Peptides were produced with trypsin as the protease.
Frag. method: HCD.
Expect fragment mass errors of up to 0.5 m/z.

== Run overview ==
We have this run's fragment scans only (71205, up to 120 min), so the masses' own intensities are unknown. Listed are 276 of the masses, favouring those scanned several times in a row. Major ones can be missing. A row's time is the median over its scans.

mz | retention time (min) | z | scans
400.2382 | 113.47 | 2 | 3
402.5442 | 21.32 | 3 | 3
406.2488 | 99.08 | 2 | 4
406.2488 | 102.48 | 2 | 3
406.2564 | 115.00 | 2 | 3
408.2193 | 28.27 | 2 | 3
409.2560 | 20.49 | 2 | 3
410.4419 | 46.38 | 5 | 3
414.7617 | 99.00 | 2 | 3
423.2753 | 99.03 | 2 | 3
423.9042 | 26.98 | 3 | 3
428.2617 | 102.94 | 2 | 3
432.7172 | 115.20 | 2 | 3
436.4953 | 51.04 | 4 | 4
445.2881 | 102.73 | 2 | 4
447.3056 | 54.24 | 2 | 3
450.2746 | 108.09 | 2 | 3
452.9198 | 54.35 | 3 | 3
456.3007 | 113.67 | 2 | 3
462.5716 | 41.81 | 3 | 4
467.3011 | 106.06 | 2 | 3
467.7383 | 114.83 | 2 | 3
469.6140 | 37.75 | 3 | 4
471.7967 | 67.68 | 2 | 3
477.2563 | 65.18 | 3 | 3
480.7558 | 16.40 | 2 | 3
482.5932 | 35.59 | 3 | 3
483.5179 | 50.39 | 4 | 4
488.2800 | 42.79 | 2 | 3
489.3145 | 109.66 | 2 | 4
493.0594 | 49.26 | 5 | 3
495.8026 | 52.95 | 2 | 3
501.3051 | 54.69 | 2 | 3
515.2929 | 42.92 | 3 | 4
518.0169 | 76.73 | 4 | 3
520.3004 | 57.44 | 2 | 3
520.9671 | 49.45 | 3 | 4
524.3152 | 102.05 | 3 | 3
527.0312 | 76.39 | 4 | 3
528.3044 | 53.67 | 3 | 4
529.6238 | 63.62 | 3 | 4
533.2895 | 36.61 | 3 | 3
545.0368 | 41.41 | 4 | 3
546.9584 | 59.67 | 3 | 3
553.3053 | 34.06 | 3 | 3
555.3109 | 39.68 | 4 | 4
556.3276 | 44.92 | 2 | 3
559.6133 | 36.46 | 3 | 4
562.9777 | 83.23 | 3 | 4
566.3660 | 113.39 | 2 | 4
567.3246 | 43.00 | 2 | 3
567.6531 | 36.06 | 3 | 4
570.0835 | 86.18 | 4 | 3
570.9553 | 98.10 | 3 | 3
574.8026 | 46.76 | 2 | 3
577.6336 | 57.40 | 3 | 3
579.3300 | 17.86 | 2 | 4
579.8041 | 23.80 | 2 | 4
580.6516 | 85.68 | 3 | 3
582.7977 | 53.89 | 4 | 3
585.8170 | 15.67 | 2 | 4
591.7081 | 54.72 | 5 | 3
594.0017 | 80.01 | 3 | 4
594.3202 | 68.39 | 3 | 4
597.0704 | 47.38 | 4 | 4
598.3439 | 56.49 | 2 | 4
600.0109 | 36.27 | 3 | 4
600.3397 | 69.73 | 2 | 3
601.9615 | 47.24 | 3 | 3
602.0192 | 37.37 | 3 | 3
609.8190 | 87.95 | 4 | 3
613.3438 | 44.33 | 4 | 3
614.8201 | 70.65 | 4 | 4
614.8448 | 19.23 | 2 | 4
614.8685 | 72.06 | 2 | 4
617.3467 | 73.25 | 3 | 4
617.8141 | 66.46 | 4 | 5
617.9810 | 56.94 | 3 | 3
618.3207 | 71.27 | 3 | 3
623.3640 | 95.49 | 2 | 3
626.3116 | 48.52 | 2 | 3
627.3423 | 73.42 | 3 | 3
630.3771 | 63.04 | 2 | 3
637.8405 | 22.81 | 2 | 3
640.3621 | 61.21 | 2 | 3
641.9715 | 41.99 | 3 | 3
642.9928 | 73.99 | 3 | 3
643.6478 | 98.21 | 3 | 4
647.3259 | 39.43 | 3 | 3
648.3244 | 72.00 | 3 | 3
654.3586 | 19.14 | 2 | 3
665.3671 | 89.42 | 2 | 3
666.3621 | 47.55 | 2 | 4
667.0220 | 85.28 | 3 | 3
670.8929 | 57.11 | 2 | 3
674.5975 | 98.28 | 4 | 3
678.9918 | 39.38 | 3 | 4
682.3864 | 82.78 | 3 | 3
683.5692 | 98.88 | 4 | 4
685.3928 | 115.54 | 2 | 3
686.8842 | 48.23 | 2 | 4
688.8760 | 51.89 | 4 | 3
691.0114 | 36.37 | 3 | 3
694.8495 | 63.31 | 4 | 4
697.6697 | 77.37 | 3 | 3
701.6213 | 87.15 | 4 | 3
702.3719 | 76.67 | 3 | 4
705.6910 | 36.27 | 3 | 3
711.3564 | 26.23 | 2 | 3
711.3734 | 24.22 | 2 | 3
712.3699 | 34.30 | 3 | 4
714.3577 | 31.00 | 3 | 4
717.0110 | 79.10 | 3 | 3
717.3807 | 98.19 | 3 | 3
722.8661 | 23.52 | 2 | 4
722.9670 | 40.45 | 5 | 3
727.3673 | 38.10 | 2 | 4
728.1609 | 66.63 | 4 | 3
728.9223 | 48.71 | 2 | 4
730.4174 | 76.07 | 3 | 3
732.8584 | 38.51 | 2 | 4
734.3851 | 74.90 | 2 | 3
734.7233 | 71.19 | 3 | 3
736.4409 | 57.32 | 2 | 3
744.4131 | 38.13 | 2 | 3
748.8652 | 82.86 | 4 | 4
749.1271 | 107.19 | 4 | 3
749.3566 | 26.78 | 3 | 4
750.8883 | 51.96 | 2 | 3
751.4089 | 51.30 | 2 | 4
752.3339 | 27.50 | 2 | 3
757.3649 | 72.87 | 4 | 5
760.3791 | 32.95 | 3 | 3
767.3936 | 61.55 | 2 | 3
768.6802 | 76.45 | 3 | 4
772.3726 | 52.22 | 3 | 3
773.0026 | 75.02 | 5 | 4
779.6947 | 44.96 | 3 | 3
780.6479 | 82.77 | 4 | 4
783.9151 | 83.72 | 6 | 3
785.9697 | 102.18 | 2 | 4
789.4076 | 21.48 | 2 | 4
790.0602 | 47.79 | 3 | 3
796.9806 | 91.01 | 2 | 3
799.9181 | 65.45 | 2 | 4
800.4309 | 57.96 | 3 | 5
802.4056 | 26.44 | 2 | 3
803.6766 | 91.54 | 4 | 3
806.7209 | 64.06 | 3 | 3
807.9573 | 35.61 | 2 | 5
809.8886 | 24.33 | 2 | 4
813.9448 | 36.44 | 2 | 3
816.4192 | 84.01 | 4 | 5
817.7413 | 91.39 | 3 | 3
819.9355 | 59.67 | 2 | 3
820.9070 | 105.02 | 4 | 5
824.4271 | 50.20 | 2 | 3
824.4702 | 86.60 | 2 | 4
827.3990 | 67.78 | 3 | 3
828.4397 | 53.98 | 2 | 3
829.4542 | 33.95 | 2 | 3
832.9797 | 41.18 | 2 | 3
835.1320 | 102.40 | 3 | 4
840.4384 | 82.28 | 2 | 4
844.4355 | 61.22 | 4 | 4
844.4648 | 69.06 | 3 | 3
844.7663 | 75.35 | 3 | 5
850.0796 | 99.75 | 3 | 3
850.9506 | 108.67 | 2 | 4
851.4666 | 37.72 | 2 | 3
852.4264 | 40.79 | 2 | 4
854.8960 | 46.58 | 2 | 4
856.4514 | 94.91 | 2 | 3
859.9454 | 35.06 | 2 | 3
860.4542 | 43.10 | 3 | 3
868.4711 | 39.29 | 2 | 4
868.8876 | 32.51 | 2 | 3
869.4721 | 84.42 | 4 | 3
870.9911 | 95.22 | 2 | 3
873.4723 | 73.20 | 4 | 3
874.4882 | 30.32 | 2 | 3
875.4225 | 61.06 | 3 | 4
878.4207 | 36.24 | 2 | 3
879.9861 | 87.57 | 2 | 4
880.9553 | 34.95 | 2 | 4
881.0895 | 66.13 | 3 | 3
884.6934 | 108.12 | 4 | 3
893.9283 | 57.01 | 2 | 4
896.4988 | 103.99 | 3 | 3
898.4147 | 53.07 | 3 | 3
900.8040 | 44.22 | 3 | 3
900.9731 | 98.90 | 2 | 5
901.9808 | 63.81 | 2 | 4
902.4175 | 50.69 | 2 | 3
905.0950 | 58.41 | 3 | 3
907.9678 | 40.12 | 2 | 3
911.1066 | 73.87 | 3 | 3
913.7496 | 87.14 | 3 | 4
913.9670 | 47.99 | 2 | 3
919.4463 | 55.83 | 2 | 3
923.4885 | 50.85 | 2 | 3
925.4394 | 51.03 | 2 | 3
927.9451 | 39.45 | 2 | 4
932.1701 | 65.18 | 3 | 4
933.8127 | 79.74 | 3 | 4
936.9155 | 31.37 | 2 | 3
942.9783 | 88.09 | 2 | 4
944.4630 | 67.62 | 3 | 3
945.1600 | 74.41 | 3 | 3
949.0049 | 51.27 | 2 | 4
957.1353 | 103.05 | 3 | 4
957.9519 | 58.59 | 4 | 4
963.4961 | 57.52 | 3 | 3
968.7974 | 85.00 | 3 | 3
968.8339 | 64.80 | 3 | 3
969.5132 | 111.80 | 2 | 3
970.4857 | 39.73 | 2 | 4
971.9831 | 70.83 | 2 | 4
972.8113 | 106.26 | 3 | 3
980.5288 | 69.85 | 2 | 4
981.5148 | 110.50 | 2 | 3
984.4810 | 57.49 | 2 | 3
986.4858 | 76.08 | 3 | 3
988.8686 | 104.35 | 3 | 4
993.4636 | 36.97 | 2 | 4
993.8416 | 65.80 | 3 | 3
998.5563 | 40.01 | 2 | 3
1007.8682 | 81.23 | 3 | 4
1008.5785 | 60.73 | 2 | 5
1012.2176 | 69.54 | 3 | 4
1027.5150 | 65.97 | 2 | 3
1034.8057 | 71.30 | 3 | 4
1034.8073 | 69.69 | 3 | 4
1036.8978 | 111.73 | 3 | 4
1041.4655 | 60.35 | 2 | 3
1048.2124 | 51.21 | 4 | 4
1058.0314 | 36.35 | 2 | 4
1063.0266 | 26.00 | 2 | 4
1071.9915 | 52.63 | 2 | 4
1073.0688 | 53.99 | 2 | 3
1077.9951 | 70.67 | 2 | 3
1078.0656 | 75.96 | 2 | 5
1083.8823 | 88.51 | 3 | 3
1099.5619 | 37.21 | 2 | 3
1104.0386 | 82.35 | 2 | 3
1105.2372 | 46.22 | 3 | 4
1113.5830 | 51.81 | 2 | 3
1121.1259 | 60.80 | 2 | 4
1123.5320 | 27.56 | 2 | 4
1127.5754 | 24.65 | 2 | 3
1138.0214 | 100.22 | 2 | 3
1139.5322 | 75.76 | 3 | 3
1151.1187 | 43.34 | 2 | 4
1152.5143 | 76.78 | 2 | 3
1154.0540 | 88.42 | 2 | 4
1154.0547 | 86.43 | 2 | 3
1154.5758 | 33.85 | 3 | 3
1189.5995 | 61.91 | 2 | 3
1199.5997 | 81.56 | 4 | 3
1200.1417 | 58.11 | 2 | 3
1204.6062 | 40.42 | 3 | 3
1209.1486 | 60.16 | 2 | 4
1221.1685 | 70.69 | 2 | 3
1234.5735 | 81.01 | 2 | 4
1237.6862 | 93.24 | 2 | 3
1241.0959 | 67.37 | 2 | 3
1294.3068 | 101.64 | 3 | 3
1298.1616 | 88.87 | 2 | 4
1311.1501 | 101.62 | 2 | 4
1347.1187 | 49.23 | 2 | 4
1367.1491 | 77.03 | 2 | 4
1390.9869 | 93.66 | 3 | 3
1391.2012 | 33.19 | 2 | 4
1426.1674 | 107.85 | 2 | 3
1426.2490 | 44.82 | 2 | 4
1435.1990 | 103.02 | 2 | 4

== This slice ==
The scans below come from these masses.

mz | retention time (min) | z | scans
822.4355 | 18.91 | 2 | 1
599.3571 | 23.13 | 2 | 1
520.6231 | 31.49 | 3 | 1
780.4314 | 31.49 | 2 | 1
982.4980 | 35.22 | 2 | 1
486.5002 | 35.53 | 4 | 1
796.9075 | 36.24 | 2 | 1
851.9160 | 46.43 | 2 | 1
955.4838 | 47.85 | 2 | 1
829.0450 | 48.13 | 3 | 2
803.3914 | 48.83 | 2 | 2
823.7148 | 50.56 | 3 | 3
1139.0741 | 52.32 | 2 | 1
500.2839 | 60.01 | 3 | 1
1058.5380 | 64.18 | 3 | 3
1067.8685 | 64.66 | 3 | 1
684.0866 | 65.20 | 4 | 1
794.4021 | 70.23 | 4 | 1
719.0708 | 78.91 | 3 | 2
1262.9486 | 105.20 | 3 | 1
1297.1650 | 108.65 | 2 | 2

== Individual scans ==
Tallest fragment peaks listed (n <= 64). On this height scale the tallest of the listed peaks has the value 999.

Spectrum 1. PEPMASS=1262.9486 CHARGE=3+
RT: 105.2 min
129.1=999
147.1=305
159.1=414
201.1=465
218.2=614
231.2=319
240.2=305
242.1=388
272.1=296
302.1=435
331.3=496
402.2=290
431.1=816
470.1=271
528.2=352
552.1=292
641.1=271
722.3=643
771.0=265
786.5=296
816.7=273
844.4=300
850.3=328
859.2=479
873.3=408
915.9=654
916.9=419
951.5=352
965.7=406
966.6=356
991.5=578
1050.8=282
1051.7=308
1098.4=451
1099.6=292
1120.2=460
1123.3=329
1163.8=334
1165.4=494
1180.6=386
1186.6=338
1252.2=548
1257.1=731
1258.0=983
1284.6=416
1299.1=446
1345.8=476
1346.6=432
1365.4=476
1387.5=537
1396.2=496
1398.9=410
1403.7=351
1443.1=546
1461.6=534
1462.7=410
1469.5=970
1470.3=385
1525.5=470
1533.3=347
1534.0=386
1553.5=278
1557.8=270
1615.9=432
Putative peptide: DDAEKYQTFWQQFGLVLKEGPAEDFANQEAIAK (confidence 0.99)
Marked peaks: y1-18 129.1 | y1 147.1 | Imm-W 159.1 | y2 218.2 | b2 231.2 | b3 302.1 | y3 331.3 | y4 402.2 | b4 431.1 | b6 722.3 | b12(2+) 771.0 | y22-18(3+) or y15-18(2+) 786.5 | y8 844.4 | b7 850.3 | y16(2+) 859.2 | y17(2+) 915.9 | b8 951.5 | y18(2+) 965.7 | y9 991.5 | y20(2+) 1050.8 | b9 1098.4 | y31(3+) 1186.6 | y23(2+) 1252.2 | prec-18(3+) 1257.1 | b10 1284.6 | b24(2+) 1398.9 | y13 1403.7 | y26(2+) 1469.5 | y27(2+) 1533.3

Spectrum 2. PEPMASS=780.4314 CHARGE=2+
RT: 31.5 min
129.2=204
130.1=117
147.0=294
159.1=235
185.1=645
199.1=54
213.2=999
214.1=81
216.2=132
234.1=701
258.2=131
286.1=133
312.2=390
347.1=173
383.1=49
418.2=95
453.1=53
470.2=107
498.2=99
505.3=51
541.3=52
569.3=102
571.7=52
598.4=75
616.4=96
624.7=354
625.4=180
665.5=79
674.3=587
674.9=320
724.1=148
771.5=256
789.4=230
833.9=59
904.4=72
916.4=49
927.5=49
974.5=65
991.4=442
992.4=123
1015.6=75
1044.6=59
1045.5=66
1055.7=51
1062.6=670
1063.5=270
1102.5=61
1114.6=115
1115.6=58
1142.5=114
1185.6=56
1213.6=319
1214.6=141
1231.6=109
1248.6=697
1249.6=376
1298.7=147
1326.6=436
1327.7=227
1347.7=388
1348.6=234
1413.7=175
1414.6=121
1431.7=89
Putative peptide: LVVWASDRQSALSK (confidence 0.99)
Marked peaks: y1 147.0 | Imm-W 159.1 | a2 185.1 | b2 213.2 | y2 234.1 | b3 312.2 | y3 347.1 | y4 418.2 | a4 470.2 | b4 498.2 | y5 505.3 | a5 541.3 | b5 569.3 | b10(2+) 571.7 | y11(2+) 624.7 | y12-18(2+) 665.5 | y12(2+) 674.3 | y13(2+) 724.1 | prec-18(2+) 771.5 | y7 789.4 | y8 904.4 | b8 927.5 | y9-17 974.5 | y9 991.4 | y9 iso1 992.4 | y10-18 1044.6 | y10-17 1045.5 | b9 1055.7 | y10 1062.6 | y10 iso1 1063.5 | a10 1114.6 | b10 1142.5 | a11 1185.6 | b11 1213.6 | b11 iso1 1214.6 | y11-17 1231.6 | y11 1248.6 | y11 iso1 1249.6 | a12 1298.7 | b12 1326.6 | b12 iso1 1327.7 | y12 1347.7 | y12 iso1 1348.6 | b13 1413.7 | b13 iso1 1414.6

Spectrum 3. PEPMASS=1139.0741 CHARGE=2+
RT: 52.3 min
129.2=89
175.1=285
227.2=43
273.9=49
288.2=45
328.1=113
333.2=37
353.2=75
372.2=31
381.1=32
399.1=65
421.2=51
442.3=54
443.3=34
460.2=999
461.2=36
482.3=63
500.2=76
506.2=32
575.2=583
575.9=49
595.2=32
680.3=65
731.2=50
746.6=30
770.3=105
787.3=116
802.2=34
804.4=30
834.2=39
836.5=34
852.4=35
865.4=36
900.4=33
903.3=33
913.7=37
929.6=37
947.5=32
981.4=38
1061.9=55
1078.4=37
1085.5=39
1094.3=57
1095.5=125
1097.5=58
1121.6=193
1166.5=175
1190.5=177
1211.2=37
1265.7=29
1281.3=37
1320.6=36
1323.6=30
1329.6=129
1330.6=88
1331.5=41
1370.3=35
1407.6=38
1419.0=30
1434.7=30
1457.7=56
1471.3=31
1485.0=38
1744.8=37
Putative peptide: SADFLNTAKYPQATFTSTSVK (confidence 0.90)
Marked peaks: y1-18 129.2 | b3 273.9 | y3 333.2 | b4 421.2 | a5 506.2 | y11-18(2+) 575.2 | b7-18 731.2 | b8-18 802.2 | y8-18 852.4 | y20(2+) 1095.5 | y11 1166.5 | b11-18 1190.5 | y12 1329.6 | y12 iso1 1330.6 | b13 1407.6 | y13 1457.7

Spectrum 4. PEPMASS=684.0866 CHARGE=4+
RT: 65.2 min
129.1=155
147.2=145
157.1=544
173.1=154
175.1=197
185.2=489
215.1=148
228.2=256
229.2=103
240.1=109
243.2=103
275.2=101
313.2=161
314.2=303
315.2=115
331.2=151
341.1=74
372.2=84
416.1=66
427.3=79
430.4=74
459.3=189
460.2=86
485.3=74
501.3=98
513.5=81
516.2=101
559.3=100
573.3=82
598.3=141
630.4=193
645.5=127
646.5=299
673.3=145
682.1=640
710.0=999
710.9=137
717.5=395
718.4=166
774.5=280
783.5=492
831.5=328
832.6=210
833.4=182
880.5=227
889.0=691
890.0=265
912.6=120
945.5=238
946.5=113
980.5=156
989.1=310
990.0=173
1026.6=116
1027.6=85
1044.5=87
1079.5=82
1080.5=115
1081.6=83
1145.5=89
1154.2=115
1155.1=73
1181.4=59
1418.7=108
Putative peptide: ALEIN(deam)SQSLDNNAAFIRSDVDFHR (confidence 0.70) / ALEINSQ(deam)SLDNNAAFIRSDVDFHR (confidence 0.15)
Same sequence; the site is what is uncertain.
Marked peaks, taking the likeliest candidate: a2 or y1-18 157.1 | y1 175.1 | b2 185.2 | b3 314.2 | b4 427.3 | y3 459.3 | y10(2+) 646.5 | y5 673.3 | y11(2+) 682.1 | y12(2+) 717.5 | y13(2+) 774.5 | y14(2+) 831.5 | y15(2+) 889.0 | y16(2+) 945.5 | y17(2+) 989.1 | b20(2+) 1080.5 | y20(2+) 1154.2

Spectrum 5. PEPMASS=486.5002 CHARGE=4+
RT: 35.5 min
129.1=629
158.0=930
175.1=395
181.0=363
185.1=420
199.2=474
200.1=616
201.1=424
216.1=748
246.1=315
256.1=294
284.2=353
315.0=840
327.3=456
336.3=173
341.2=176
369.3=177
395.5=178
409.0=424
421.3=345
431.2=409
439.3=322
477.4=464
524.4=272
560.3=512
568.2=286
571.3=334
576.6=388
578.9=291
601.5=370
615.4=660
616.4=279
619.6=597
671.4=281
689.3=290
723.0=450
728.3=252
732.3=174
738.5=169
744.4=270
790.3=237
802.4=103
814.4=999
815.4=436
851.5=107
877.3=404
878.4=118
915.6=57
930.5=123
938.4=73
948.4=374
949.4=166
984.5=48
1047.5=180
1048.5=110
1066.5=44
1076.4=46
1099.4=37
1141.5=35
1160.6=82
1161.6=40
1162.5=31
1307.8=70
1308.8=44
Putative peptide: SQPWHFIVASTEEGKAR (confidence 0.99)
Marked peaks: y1 175.1 | b2 or y4(2+) 216.1 | y2 246.1 | y4 431.2 | y8(2+) 439.3 | y10(2+) 524.4 | y5 560.3 | b10-18(2+) 568.2 | y16(3+) 619.6 | y6 689.3 | y13(2+) 723.0 | y7 790.3 | y8 877.3 | y9 948.4 | y9 iso1 949.4 | y10 1047.5 | b9 1066.5 | y11 1160.6 | y11 iso1 1161.6 | y12 1307.8 | y12 iso1 1308.8

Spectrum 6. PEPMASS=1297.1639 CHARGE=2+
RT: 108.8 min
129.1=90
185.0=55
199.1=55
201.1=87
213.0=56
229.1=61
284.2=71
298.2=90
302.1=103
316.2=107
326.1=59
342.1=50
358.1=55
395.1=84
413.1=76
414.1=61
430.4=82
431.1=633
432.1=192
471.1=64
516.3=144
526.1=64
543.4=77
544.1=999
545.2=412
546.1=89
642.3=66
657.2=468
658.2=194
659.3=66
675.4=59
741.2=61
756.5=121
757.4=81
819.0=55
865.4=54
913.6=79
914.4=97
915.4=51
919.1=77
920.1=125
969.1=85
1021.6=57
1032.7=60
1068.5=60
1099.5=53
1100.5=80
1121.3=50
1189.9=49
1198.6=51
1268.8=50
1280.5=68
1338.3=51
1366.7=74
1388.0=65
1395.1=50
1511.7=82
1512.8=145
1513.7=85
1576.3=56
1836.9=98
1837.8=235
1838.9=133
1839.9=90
Putative peptide: (carb)-SSVDILVPDLPESVADATVATWHK (confidence 0.85) / something else (confidence 0.15)
Marked peaks: y1-18 129.1 | y2 284.2 | b4 432.1 | y5 642.3 | b6 658.2 | b6 iso1 659.3 | y6 741.2 | y14(2+) 756.5 | b7 757.4 | y8 913.6 | y17(2+) 919.1 | y10 1099.5 | y11 1198.6 | y14 1511.7 | y17 1836.9

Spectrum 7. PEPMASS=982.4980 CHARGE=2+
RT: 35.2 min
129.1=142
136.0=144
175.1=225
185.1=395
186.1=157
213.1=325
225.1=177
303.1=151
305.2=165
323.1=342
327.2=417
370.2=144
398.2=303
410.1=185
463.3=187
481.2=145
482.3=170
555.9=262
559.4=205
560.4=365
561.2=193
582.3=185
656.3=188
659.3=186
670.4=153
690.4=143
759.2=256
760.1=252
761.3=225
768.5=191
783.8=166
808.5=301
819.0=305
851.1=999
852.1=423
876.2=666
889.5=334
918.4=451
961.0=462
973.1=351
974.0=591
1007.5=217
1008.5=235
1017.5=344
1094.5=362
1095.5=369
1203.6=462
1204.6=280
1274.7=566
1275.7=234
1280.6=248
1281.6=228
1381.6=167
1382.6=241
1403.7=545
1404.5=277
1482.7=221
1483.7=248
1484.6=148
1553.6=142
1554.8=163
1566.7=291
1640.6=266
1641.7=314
Putative peptide: IVNAYEAWEEAEQKRK (confidence 0.99)
Marked peaks: y1-18 129.1 | Imm-Y 136.0 | a2 185.1 | b2 213.1 | y2 303.1 | b3 327.2 | a4 370.2 | b4 398.2 | y4 559.4 | b5 561.2 | y5-18 670.4 | b6 690.4 | b7 761.3 | y12(2+) 783.8 | y14(2+) 876.2 | prec-18(2+) 973.1 | y8 1017.5 | y9 1203.6 | y9 iso1 1204.6 | y10 1274.7 | y10 iso1 1275.7 | y11 1403.7 | y11 iso1 1404.5 | y12 1566.7

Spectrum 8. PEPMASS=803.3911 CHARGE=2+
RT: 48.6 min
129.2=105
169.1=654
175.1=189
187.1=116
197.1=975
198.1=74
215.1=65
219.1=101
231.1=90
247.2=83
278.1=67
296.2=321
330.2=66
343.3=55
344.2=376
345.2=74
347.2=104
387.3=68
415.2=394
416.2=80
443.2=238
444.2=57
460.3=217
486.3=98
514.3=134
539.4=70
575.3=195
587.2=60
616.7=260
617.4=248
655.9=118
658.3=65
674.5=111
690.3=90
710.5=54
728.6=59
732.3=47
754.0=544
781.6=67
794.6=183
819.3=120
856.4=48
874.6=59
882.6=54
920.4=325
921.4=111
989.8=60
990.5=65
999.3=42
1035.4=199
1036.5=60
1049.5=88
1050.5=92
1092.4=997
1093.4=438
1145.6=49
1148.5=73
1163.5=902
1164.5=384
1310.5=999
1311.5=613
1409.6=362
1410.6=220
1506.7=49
Putative peptide: unknown

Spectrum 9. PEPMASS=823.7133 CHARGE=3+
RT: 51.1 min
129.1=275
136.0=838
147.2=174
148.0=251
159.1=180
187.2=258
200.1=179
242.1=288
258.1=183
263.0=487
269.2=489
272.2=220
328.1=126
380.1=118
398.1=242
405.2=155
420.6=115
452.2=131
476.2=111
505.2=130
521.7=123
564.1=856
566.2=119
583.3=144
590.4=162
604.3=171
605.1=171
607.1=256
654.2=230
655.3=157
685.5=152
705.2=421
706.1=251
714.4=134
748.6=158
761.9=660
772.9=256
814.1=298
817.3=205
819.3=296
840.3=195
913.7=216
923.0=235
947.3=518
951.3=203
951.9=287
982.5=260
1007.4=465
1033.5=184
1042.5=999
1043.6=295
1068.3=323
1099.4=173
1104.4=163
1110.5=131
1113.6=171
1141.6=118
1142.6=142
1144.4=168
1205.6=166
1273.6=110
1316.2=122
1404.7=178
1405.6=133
Putative peptide: MHENAAWLDGQRLPPQGYAADE (confidence 0.99)
Marked peaks: Imm-Y 136.0 | y1 148.0 | Imm-W 159.1 | b3(2+) 200.1 | y2 263.0 | b2 269.2 | b6(2+) 328.1 | b3-18 380.1 | b3 398.1 | y4 405.2 | b7(2+) 420.6 | b5-17 566.2 | b5 583.3 | b6 654.2 | b12(2+) 705.2 | b13(2+) 761.9 | b7 840.3 | b16(2+) 923.0 | y9 947.3 | b17(2+) 951.9 | b18(2+) 1033.5 | y10-18 1042.5 | y10-18 iso1 1043.6 | b9 1068.3

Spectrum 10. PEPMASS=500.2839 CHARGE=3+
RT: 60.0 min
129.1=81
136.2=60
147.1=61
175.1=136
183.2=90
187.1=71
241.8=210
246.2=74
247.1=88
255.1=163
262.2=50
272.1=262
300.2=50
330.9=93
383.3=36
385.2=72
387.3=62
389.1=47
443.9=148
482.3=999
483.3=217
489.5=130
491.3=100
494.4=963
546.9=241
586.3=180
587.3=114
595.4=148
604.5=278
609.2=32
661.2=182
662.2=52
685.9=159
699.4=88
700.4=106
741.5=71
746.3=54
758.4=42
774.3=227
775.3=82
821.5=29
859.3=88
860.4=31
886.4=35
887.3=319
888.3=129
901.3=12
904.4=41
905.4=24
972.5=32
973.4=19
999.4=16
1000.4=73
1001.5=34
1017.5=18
Putative peptide: QYDDRLLLPIPR (confidence 0.99)
Marked peaks: Imm-Y 136.2 | y1 175.1 | y4(2+) 241.8 | y2-17 255.1 | y2 272.1 | y3 385.2 | b6-18(2+) 387.3 | b3-18 389.1 | b7-18(2+) 443.9 | y4 482.3 | y4 iso1 483.3 | y8(2+) 489.5 | prec-18(3+) 494.4 | y9(2+) 546.9 | y5 595.4 | y10(2+) 604.5 | b5-17 661.2 | b5-17 iso1 662.2 | y11(2+) 685.9 | y7 821.5 | b7-18 886.4 | b7 904.4 | b7 iso1 905.4 | b8 1017.5

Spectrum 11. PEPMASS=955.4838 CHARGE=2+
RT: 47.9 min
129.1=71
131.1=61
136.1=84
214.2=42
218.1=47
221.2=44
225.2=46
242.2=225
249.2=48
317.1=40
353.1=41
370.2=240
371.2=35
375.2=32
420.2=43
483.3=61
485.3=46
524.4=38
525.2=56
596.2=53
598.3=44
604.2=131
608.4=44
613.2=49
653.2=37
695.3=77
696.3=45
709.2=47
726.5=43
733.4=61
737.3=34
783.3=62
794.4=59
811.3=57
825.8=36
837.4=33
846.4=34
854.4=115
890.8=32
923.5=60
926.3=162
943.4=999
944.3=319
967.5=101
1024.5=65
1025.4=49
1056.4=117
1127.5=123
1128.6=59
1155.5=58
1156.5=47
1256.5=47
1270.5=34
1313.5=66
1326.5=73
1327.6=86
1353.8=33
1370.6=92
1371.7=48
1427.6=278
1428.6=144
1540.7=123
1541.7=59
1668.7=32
Putative peptide: LQQLGGGEAIPLEGREEN (confidence 0.99)
Marked peaks: a2 214.2 | b2-17 225.2 | b2 242.2 | b3-17 353.1 | b3 370.2 | b3 iso1 371.2 | b4 483.3 | y5 604.2 | y6 733.4 | b8 783.3 | b9-17 837.4 | y7 846.4 | b9 854.4 | y8-17 926.3 | y8 943.4 | y8 iso1 944.3 | b10 967.5 | y9 1056.4 | y10 1127.5 | y10 iso1 1128.6 | y11 1256.5 | y12 1313.5 | y13 1370.6 | y13 iso1 1371.7 | y14 1427.6 | y14 iso1 1428.6 | y15 1540.7 | y15 iso1 1541.7 | y16 1668.7

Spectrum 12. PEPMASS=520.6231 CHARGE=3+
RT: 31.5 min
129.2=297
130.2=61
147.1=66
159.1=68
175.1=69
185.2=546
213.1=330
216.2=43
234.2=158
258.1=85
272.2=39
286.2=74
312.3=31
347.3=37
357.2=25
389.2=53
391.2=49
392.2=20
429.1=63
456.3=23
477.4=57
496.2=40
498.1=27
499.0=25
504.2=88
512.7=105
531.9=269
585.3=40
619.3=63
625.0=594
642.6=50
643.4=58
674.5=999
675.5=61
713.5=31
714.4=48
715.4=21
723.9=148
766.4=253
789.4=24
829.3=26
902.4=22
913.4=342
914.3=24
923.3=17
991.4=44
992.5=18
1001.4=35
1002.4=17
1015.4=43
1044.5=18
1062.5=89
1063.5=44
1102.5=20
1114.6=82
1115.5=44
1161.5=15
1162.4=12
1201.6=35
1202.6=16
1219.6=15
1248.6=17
Same neutral mass as scan 2, in a different charge state and at about the same time. Recurring here: scan 2's y3, y7, y9, y10, y11, y11(2+), y12(2+) and y13(2+).
Putative peptide: LVVWASDRQSALSK (confidence 0.99)
Marked peaks: y1-18 129.2 | y1 147.1 | Imm-W 159.1 | a2 185.2 | b2 213.1 | y2-18 216.2 | y2 234.2 | b3 312.3 | y3 347.3 | y9(2+) 496.2 | b4 498.1 | y10(2+) 531.9 | y11(2+) 625.0 | y12(2+) 674.5 | y13(2+) 723.9 | y7 789.4 | y9 991.4 | y9 iso1 992.5 | y10 1062.5 | y10 iso1 1063.5 | a10 1114.6 | y11 1248.6

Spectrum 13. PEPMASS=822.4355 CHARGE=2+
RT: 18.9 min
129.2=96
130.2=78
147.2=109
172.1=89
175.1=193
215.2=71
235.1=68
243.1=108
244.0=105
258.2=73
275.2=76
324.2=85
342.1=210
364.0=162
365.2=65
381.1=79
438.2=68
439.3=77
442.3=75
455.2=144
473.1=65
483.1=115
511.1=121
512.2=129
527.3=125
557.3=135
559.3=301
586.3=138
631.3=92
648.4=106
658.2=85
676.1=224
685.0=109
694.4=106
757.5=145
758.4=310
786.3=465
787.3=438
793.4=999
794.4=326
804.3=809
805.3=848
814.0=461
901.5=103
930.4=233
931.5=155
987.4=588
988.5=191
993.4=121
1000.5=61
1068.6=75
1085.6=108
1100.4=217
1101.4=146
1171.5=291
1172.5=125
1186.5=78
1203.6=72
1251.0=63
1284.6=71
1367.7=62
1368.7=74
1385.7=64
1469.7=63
Putative peptide: NGSTIAIGHPHPSTVR (confidence 0.99)
Marked peaks: b2 172.1 | y1 175.1 | b4-18 342.1 | b5-18 455.2 | b5 473.1 | b6-17 527.3 | y5 559.3 | y11(2+) 586.3 | y7 793.4 | y7 iso1 794.4 | y8 or b10-18 930.4 | y9 987.4 | y9 iso1 988.5 | b11 1085.6 | y10 1100.4 | y10 iso1 1101.4 | y11 1171.5 | y11 iso1 1172.5 | y12 1284.6 | y13-18 1367.7 | y13-17 1368.7 | y13 1385.7 | b15 1469.7

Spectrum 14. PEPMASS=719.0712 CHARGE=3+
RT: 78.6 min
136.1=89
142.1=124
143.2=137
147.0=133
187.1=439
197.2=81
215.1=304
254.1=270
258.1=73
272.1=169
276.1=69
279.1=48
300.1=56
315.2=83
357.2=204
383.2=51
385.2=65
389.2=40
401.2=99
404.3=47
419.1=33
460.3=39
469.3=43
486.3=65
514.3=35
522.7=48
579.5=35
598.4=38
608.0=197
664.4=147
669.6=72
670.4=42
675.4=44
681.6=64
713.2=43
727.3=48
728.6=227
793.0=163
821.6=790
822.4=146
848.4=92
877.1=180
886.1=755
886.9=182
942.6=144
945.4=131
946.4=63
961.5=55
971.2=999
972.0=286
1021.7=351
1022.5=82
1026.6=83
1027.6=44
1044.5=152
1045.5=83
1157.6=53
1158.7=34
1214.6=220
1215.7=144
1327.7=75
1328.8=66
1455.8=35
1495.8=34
Putative peptide: LTGLEGEQLGIVSLREALEK (confidence 0.99)
Marked peaks: y1 147.0 | a2 187.1 | b2 215.1 | b3-18 254.1 | y2-18 258.1 | b3 272.1 | y2 276.1 | a4 357.2 | b4 385.2 | y3 389.2 | y4 460.3 | b5 514.3 | y9(2+) 522.7 | y10(2+) 579.5 | y11(2+) 608.0 | y12(2+) 664.4 | prec-18(3+) 713.2 | y6-18 727.3 | y13(2+) 728.6 | y14(2+) 793.0 | y15(2+) 821.6 | b16(2+) 848.4 | y16-18(2+) 877.1 | y16(2+) 886.1 | y17(2+) 942.6 | y8 945.4 | y8 iso1 946.4 | y18(2+) 971.2 | y19(2+) 1021.7 | y9-18 1026.6 | y9-18 iso1 1027.6 | y9 1044.5 | y9 iso1 1045.5 | y10 1157.6 | y10 iso1 1158.7 | y11 1214.6 | y11 iso1 1215.7 | y12 1327.7 | y12 iso1 1328.8 | y13 1455.8

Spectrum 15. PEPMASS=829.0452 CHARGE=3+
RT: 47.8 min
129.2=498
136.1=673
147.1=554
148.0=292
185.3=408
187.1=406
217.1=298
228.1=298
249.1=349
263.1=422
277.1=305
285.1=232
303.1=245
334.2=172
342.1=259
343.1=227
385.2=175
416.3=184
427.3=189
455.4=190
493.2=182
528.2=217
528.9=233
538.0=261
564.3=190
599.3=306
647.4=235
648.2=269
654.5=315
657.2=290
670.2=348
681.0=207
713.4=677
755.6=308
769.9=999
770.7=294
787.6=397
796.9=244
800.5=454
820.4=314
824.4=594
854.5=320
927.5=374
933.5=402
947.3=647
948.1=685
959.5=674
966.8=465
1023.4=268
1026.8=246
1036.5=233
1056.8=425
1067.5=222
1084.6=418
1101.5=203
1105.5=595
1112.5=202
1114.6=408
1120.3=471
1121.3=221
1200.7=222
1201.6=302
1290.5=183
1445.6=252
Compared with scan 9, this peptide measures about 16.00 Da heavier. Shared peaks include that scan's y2 and y9. Moved by the same mass, divided by the ion's charge: that scan's b2 to 285.1, b5 to 599.3, b6 to 670.2, b9 to 1084.6, b12(2+) to 713.4.
Putative peptide: M(ox)HENAAWLDGQRLPPQGYAADE (confidence 0.99)
Marked peaks: Imm-Y 136.1 | y2 263.1 | b2 285.1 | y3 334.2 | b4 528.2 | b5 599.3 | b6 670.2 | b12(2+) 713.4 | b13(2+) 769.9 | y9 947.3 | b17(2+) 959.5 | y19(2+) 1036.5 | b9-17 or b19-18(2+) 1067.5 | b9 1084.6 | b20(2+) 1112.5

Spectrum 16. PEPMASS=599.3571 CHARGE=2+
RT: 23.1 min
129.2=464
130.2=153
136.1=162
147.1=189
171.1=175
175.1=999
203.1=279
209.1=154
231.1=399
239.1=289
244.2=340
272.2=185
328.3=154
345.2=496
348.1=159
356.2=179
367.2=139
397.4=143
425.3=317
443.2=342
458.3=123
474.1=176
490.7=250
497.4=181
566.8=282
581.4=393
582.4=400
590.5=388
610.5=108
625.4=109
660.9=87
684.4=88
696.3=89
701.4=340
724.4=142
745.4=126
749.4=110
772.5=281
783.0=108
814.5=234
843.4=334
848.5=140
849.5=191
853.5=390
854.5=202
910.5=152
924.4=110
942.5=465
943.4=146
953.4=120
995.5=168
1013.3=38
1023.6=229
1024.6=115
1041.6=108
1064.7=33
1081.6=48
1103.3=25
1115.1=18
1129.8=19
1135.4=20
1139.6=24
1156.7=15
Putative peptide: VRQIQVEGLR (confidence 0.99)
Marked peaks: y1 175.1 | b2-17 239.1 | y3-17 328.3 | y3 345.2 | a3 356.2 | b3-17 367.2 | b4 497.4 | prec-18(2+) 590.5 | b5 625.4 | y6-17 684.4 | y6 701.4 | b6 724.4 | y7 814.5 | b7 853.5 | b7 iso1 854.5 | b8 910.5 | y8 942.5 | y8 iso1 943.4 | b9 1023.6 | b9 iso1 1024.6 | y9-17 1081.6

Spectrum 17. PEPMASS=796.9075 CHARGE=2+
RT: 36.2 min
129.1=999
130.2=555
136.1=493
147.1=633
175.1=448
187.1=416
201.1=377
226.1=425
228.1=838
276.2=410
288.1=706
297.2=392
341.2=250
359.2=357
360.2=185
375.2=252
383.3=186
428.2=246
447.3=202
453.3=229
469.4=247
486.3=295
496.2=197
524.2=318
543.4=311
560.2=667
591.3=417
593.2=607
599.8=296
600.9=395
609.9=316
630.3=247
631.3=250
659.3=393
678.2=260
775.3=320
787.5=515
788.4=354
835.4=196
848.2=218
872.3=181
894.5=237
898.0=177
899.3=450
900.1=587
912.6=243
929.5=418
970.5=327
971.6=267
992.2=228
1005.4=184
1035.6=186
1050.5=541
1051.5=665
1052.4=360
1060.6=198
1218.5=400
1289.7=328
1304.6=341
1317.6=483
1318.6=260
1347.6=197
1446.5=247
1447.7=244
Putative peptide: INVFDRSMSPAVEK (confidence 0.99)
Marked peaks: y1-18 129.1 | y1 147.1 | b2 228.1 | y2 276.2 | y3 375.2 | y4-18 428.2 | y5 543.4 | y10(2+) 560.2 | b11(2+) 609.9 | y6 630.3 | b12(2+) 659.3 | b9 1050.5 | b11 1218.5 | b12 1317.6 | b12 iso1 1318.6 | y12-18 1347.6

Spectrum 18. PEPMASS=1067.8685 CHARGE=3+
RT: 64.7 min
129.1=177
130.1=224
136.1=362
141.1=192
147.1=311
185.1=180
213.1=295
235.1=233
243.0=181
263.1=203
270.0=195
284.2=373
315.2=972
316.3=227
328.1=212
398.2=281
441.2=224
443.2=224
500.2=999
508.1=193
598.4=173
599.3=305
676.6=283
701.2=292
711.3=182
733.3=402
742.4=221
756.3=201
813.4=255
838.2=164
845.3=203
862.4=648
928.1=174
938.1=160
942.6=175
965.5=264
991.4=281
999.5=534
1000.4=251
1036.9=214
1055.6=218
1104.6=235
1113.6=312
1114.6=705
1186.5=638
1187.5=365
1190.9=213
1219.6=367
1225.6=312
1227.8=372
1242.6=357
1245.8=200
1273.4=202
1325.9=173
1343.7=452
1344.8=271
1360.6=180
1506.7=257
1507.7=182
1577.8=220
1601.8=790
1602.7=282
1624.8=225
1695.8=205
Putative peptide: VLENAEGDRTTPS(fo)IIAYTQDGETLVGQPAK (confidence 0.70) / VLENAEGDRT(fo)TPSIIAYTQDGETLVGQPAK (confidence 0.10) / something else (confidence 0.20)
Same sequence; the site is what is uncertain.
Marked peaks, taking the likeliest candidate: y1-18 129.1 | y1-17 130.1 | Imm-Y 136.1 | y1 147.1 | a2 185.1 | b2 213.1 | y3 315.2 | y4 443.2 | y5 500.2 | y6 599.3 | b14(2+) 756.3 | y8 or b15(2+) 813.4 | y9 942.6 | y10 999.5 | y10 iso1 1000.4 | y11 1114.6 | b11 1186.5 | b11 iso1 1187.5 | y12-17 1225.6 | y12 1242.6 | b23(2+) 1245.8 | y13 1343.7 | y13 iso1 1344.8 | y14 1506.7 | y14 iso1 1507.7 | y15 1577.8 | b15 1624.8 | b16 1695.8

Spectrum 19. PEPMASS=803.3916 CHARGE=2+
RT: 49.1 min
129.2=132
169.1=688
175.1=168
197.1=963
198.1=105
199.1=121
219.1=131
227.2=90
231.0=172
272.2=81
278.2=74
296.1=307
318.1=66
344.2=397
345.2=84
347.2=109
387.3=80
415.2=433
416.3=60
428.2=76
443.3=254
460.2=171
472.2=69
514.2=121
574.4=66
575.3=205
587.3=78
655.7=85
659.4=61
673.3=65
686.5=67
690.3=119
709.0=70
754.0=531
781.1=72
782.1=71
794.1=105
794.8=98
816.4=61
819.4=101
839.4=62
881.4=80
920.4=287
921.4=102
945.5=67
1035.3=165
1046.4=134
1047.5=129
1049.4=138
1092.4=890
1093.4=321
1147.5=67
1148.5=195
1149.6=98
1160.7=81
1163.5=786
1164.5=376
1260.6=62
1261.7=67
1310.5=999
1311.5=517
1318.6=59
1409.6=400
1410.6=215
Putative peptide: none found

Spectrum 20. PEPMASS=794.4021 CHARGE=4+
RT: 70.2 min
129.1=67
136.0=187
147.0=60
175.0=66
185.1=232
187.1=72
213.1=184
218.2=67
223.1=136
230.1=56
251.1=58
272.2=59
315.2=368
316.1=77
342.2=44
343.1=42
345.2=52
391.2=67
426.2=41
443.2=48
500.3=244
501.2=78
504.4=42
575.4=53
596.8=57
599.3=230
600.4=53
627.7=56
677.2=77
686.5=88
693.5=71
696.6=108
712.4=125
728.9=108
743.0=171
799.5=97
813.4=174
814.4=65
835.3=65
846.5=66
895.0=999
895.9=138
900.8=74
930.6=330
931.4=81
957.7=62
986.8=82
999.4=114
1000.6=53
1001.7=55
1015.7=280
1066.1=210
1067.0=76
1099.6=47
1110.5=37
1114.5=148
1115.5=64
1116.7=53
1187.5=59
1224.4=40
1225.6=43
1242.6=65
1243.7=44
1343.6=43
Putative peptide: VLEN(deam)AEGDRTTPSIIAYTQDGETLVGQPAK (confidence 0.80) / something else (confidence 0.20)
Marked peaks: y1-18 129.1 | Imm-Y 136.0 | y1 147.0 | a2 185.1 | b2 213.1 | y2 218.2 | y3 315.2 | b3 342.2 | y4-17 426.2 | y4 443.2 | y5 500.3 | y5 iso1 501.2 | y6 599.3 | y6 iso1 600.4 | b13(2+) 686.5 | y7 712.4 | b14(2+) 743.0 | b15(2+) 799.5 | y8 813.4 | y8 iso1 814.4 | y10 999.4 | y10 iso1 1000.6 | y11 1114.5 | y11 iso1 1115.5 | b11 1187.5 | y12-17 1225.6 | y12 1242.6 | y12 iso1 1243.7 | y13 1343.6

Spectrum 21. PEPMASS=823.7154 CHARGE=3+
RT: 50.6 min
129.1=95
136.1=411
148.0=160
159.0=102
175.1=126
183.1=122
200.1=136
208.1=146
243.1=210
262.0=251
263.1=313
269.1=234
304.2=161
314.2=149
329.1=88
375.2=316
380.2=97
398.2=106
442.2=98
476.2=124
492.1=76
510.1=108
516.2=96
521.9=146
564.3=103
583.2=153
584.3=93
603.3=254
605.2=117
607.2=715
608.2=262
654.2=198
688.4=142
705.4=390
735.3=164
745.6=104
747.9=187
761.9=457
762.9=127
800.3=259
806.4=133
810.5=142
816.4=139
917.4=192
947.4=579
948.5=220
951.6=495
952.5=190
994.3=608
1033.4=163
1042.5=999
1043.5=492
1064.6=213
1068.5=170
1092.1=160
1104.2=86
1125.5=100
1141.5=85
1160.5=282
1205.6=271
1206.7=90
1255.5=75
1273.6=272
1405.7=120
The same precursor as scan 9. Shared peaks include scan 9's b6, b12(2+), b13(2+), b17(2+), b18(2+), y1, y2 and y9.
Putative peptide: MHENAAWLDGQRLPPQGYAADE (confidence 0.99)
Marked peaks: Imm-Y 136.1 | y1 148.0 | Imm-W 159.0 | y2 263.1 | b2 269.1 | b3-18 380.2 | b3 398.2 | b5 583.2 | y6-18 607.2 | y6-18 iso1 608.2 | b6 654.2 | b12(2+) 705.4 | y7-18 735.3 | b13(2+) 761.9 | b14(2+) 810.5 | y9 947.4 | y9 iso1 948.5 | b17(2+) 951.6 | b18(2+) 1033.4 | y10-18 1042.5 | y10-18 iso1 1043.5 | b9 or b19(2+) 1068.5 | b20(2+) 1104.2 | b10 1125.5

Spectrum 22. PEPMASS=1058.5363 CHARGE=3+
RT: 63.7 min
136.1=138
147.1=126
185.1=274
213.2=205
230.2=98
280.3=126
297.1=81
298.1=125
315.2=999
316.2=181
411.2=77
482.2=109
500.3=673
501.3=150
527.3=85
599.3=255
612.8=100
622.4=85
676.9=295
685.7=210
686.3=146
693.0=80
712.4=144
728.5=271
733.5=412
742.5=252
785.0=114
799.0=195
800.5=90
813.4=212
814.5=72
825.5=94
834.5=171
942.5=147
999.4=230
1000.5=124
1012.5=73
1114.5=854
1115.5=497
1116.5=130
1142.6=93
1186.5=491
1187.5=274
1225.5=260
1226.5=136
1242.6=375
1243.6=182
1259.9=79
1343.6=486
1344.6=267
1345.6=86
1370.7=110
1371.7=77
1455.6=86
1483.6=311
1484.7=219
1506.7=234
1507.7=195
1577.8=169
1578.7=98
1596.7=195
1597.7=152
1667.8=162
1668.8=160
Putative peptide: VLENAEGDRTTPSIIAYTQDGETLVGQPAK (confidence 0.99)
Marked peaks: Imm-Y 136.1 | y1 147.1 | a2 185.1 | y3-18 297.1 | y3-17 298.1 | y3 315.2 | y5-18 482.2 | y5 500.3 | y5 iso1 501.3 | b5 527.3 | y6 599.3 | b13(2+) 685.7 | y7 712.4 | b14-18(2+) 733.5 | b14(2+) 742.5 | b15(2+) 799.0 | y8 813.4 | y8 iso1 814.5 | b16-18(2+) 825.5 | b16(2+) 834.5 | y9 942.5 | y10 999.4 | y10 iso1 1000.5 | y11 1114.5 | y11 iso1 1115.5 | b11 1186.5 | b11 iso1 1187.5 | y12-17 1225.5 | y12-17 iso1 1226.5 | y12 1242.6 | y12 iso1 1243.6 | y24(2+) 1259.9 | y13 1343.6 | y13 iso1 1344.6 | b13 1370.7 | b13 iso1 1371.7 | b14 1483.6 | b14 iso1 1484.7 | y14 1506.7 | y14 iso1 1507.7 | y15 1577.8 | y15 iso1 1578.7 | b15 1596.7 | b15 iso1 1597.7 | b16 1667.8 | b16 iso1 1668.8

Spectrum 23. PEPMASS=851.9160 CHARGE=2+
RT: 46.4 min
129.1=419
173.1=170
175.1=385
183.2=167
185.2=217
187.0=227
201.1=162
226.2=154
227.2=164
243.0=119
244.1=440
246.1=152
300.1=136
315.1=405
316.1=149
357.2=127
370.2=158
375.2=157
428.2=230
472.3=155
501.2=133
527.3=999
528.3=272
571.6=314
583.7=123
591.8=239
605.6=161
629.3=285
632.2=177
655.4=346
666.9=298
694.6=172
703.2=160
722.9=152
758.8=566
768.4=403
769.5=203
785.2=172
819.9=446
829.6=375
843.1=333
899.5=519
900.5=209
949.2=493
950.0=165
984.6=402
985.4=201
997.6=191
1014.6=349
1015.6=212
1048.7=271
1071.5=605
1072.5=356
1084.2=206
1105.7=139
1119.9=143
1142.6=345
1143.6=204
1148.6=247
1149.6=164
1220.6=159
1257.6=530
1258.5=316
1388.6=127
Putative peptide: ADGAMDAGN(deam)MLKPALAR (confidence 0.95)
Marked peaks: y1 175.1 | b2 187.0 | b3 244.1 | y2 246.1 | b4 315.1 | b5-18 428.2 | y5 527.3 | y5 iso1 528.3 | y11(2+) 571.6 | y12(2+) 629.3 | b7 632.2 | y6 655.4 | y15(2+) 758.8 | y7 768.4 | y7 iso1 769.5 | prec-18(2+) 843.1 | y8 899.5 | y8 iso1 900.5 | y9 1014.6 | y9 iso1 1015.6 | y10 1071.5 | y10 iso1 1072.5 | y11 1142.6 | y11 iso1 1143.6 | y12 1257.6 | y12 iso1 1258.5 | y13 1388.6

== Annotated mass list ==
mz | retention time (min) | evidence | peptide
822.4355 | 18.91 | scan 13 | NGSTIAIGHPHPSTVR
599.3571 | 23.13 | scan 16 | VRQIQVEGLR
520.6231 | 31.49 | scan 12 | LVVWASDRQSALSK
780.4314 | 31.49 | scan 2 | LVVWASDRQSALSK
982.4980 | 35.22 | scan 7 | IVNAYEAWEEAEQKRK
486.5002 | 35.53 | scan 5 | SQPWHFIVASTEEGKAR
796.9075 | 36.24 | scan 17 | INVFDRSMSPAVEK
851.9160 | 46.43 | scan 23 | ADGAMDAGN(deam)MLKPALAR
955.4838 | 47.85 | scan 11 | LQQLGGGEAIPLEGREEN
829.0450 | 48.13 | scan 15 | M(ox)HENAAWLDGQRLPPQGYAADE
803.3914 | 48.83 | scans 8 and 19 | not assigned
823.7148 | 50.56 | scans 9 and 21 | MHENAAWLDGQRLPPQGYAADE
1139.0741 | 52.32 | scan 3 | SADFLNTAKYPQATFTSTSVK
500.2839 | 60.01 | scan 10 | QYDDRLLLPIPR
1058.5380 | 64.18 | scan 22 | VLENAEGDRTTPSIIAYTQDGETLVGQPAK
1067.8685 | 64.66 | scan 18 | VLENAEGDRTTPS(fo)IIAYTQDGETLVGQPAK (uncertain)
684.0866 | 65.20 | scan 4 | ALEIN(deam)SQSLDNNAAFIRSDVDFHR (site uncertain)
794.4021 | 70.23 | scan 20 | VLEN(deam)AEGDRTTPSIIAYTQDGETLVGQPAK (uncertain)
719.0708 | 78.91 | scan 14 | LTGLEGEQLGIVSLREALEK
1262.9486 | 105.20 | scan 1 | DDAEKYQTFWQQFGLVLKEGPAEDFANQEAIAK
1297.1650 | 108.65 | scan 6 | (carb)-SSVDILVPDLPESVADATVATWHK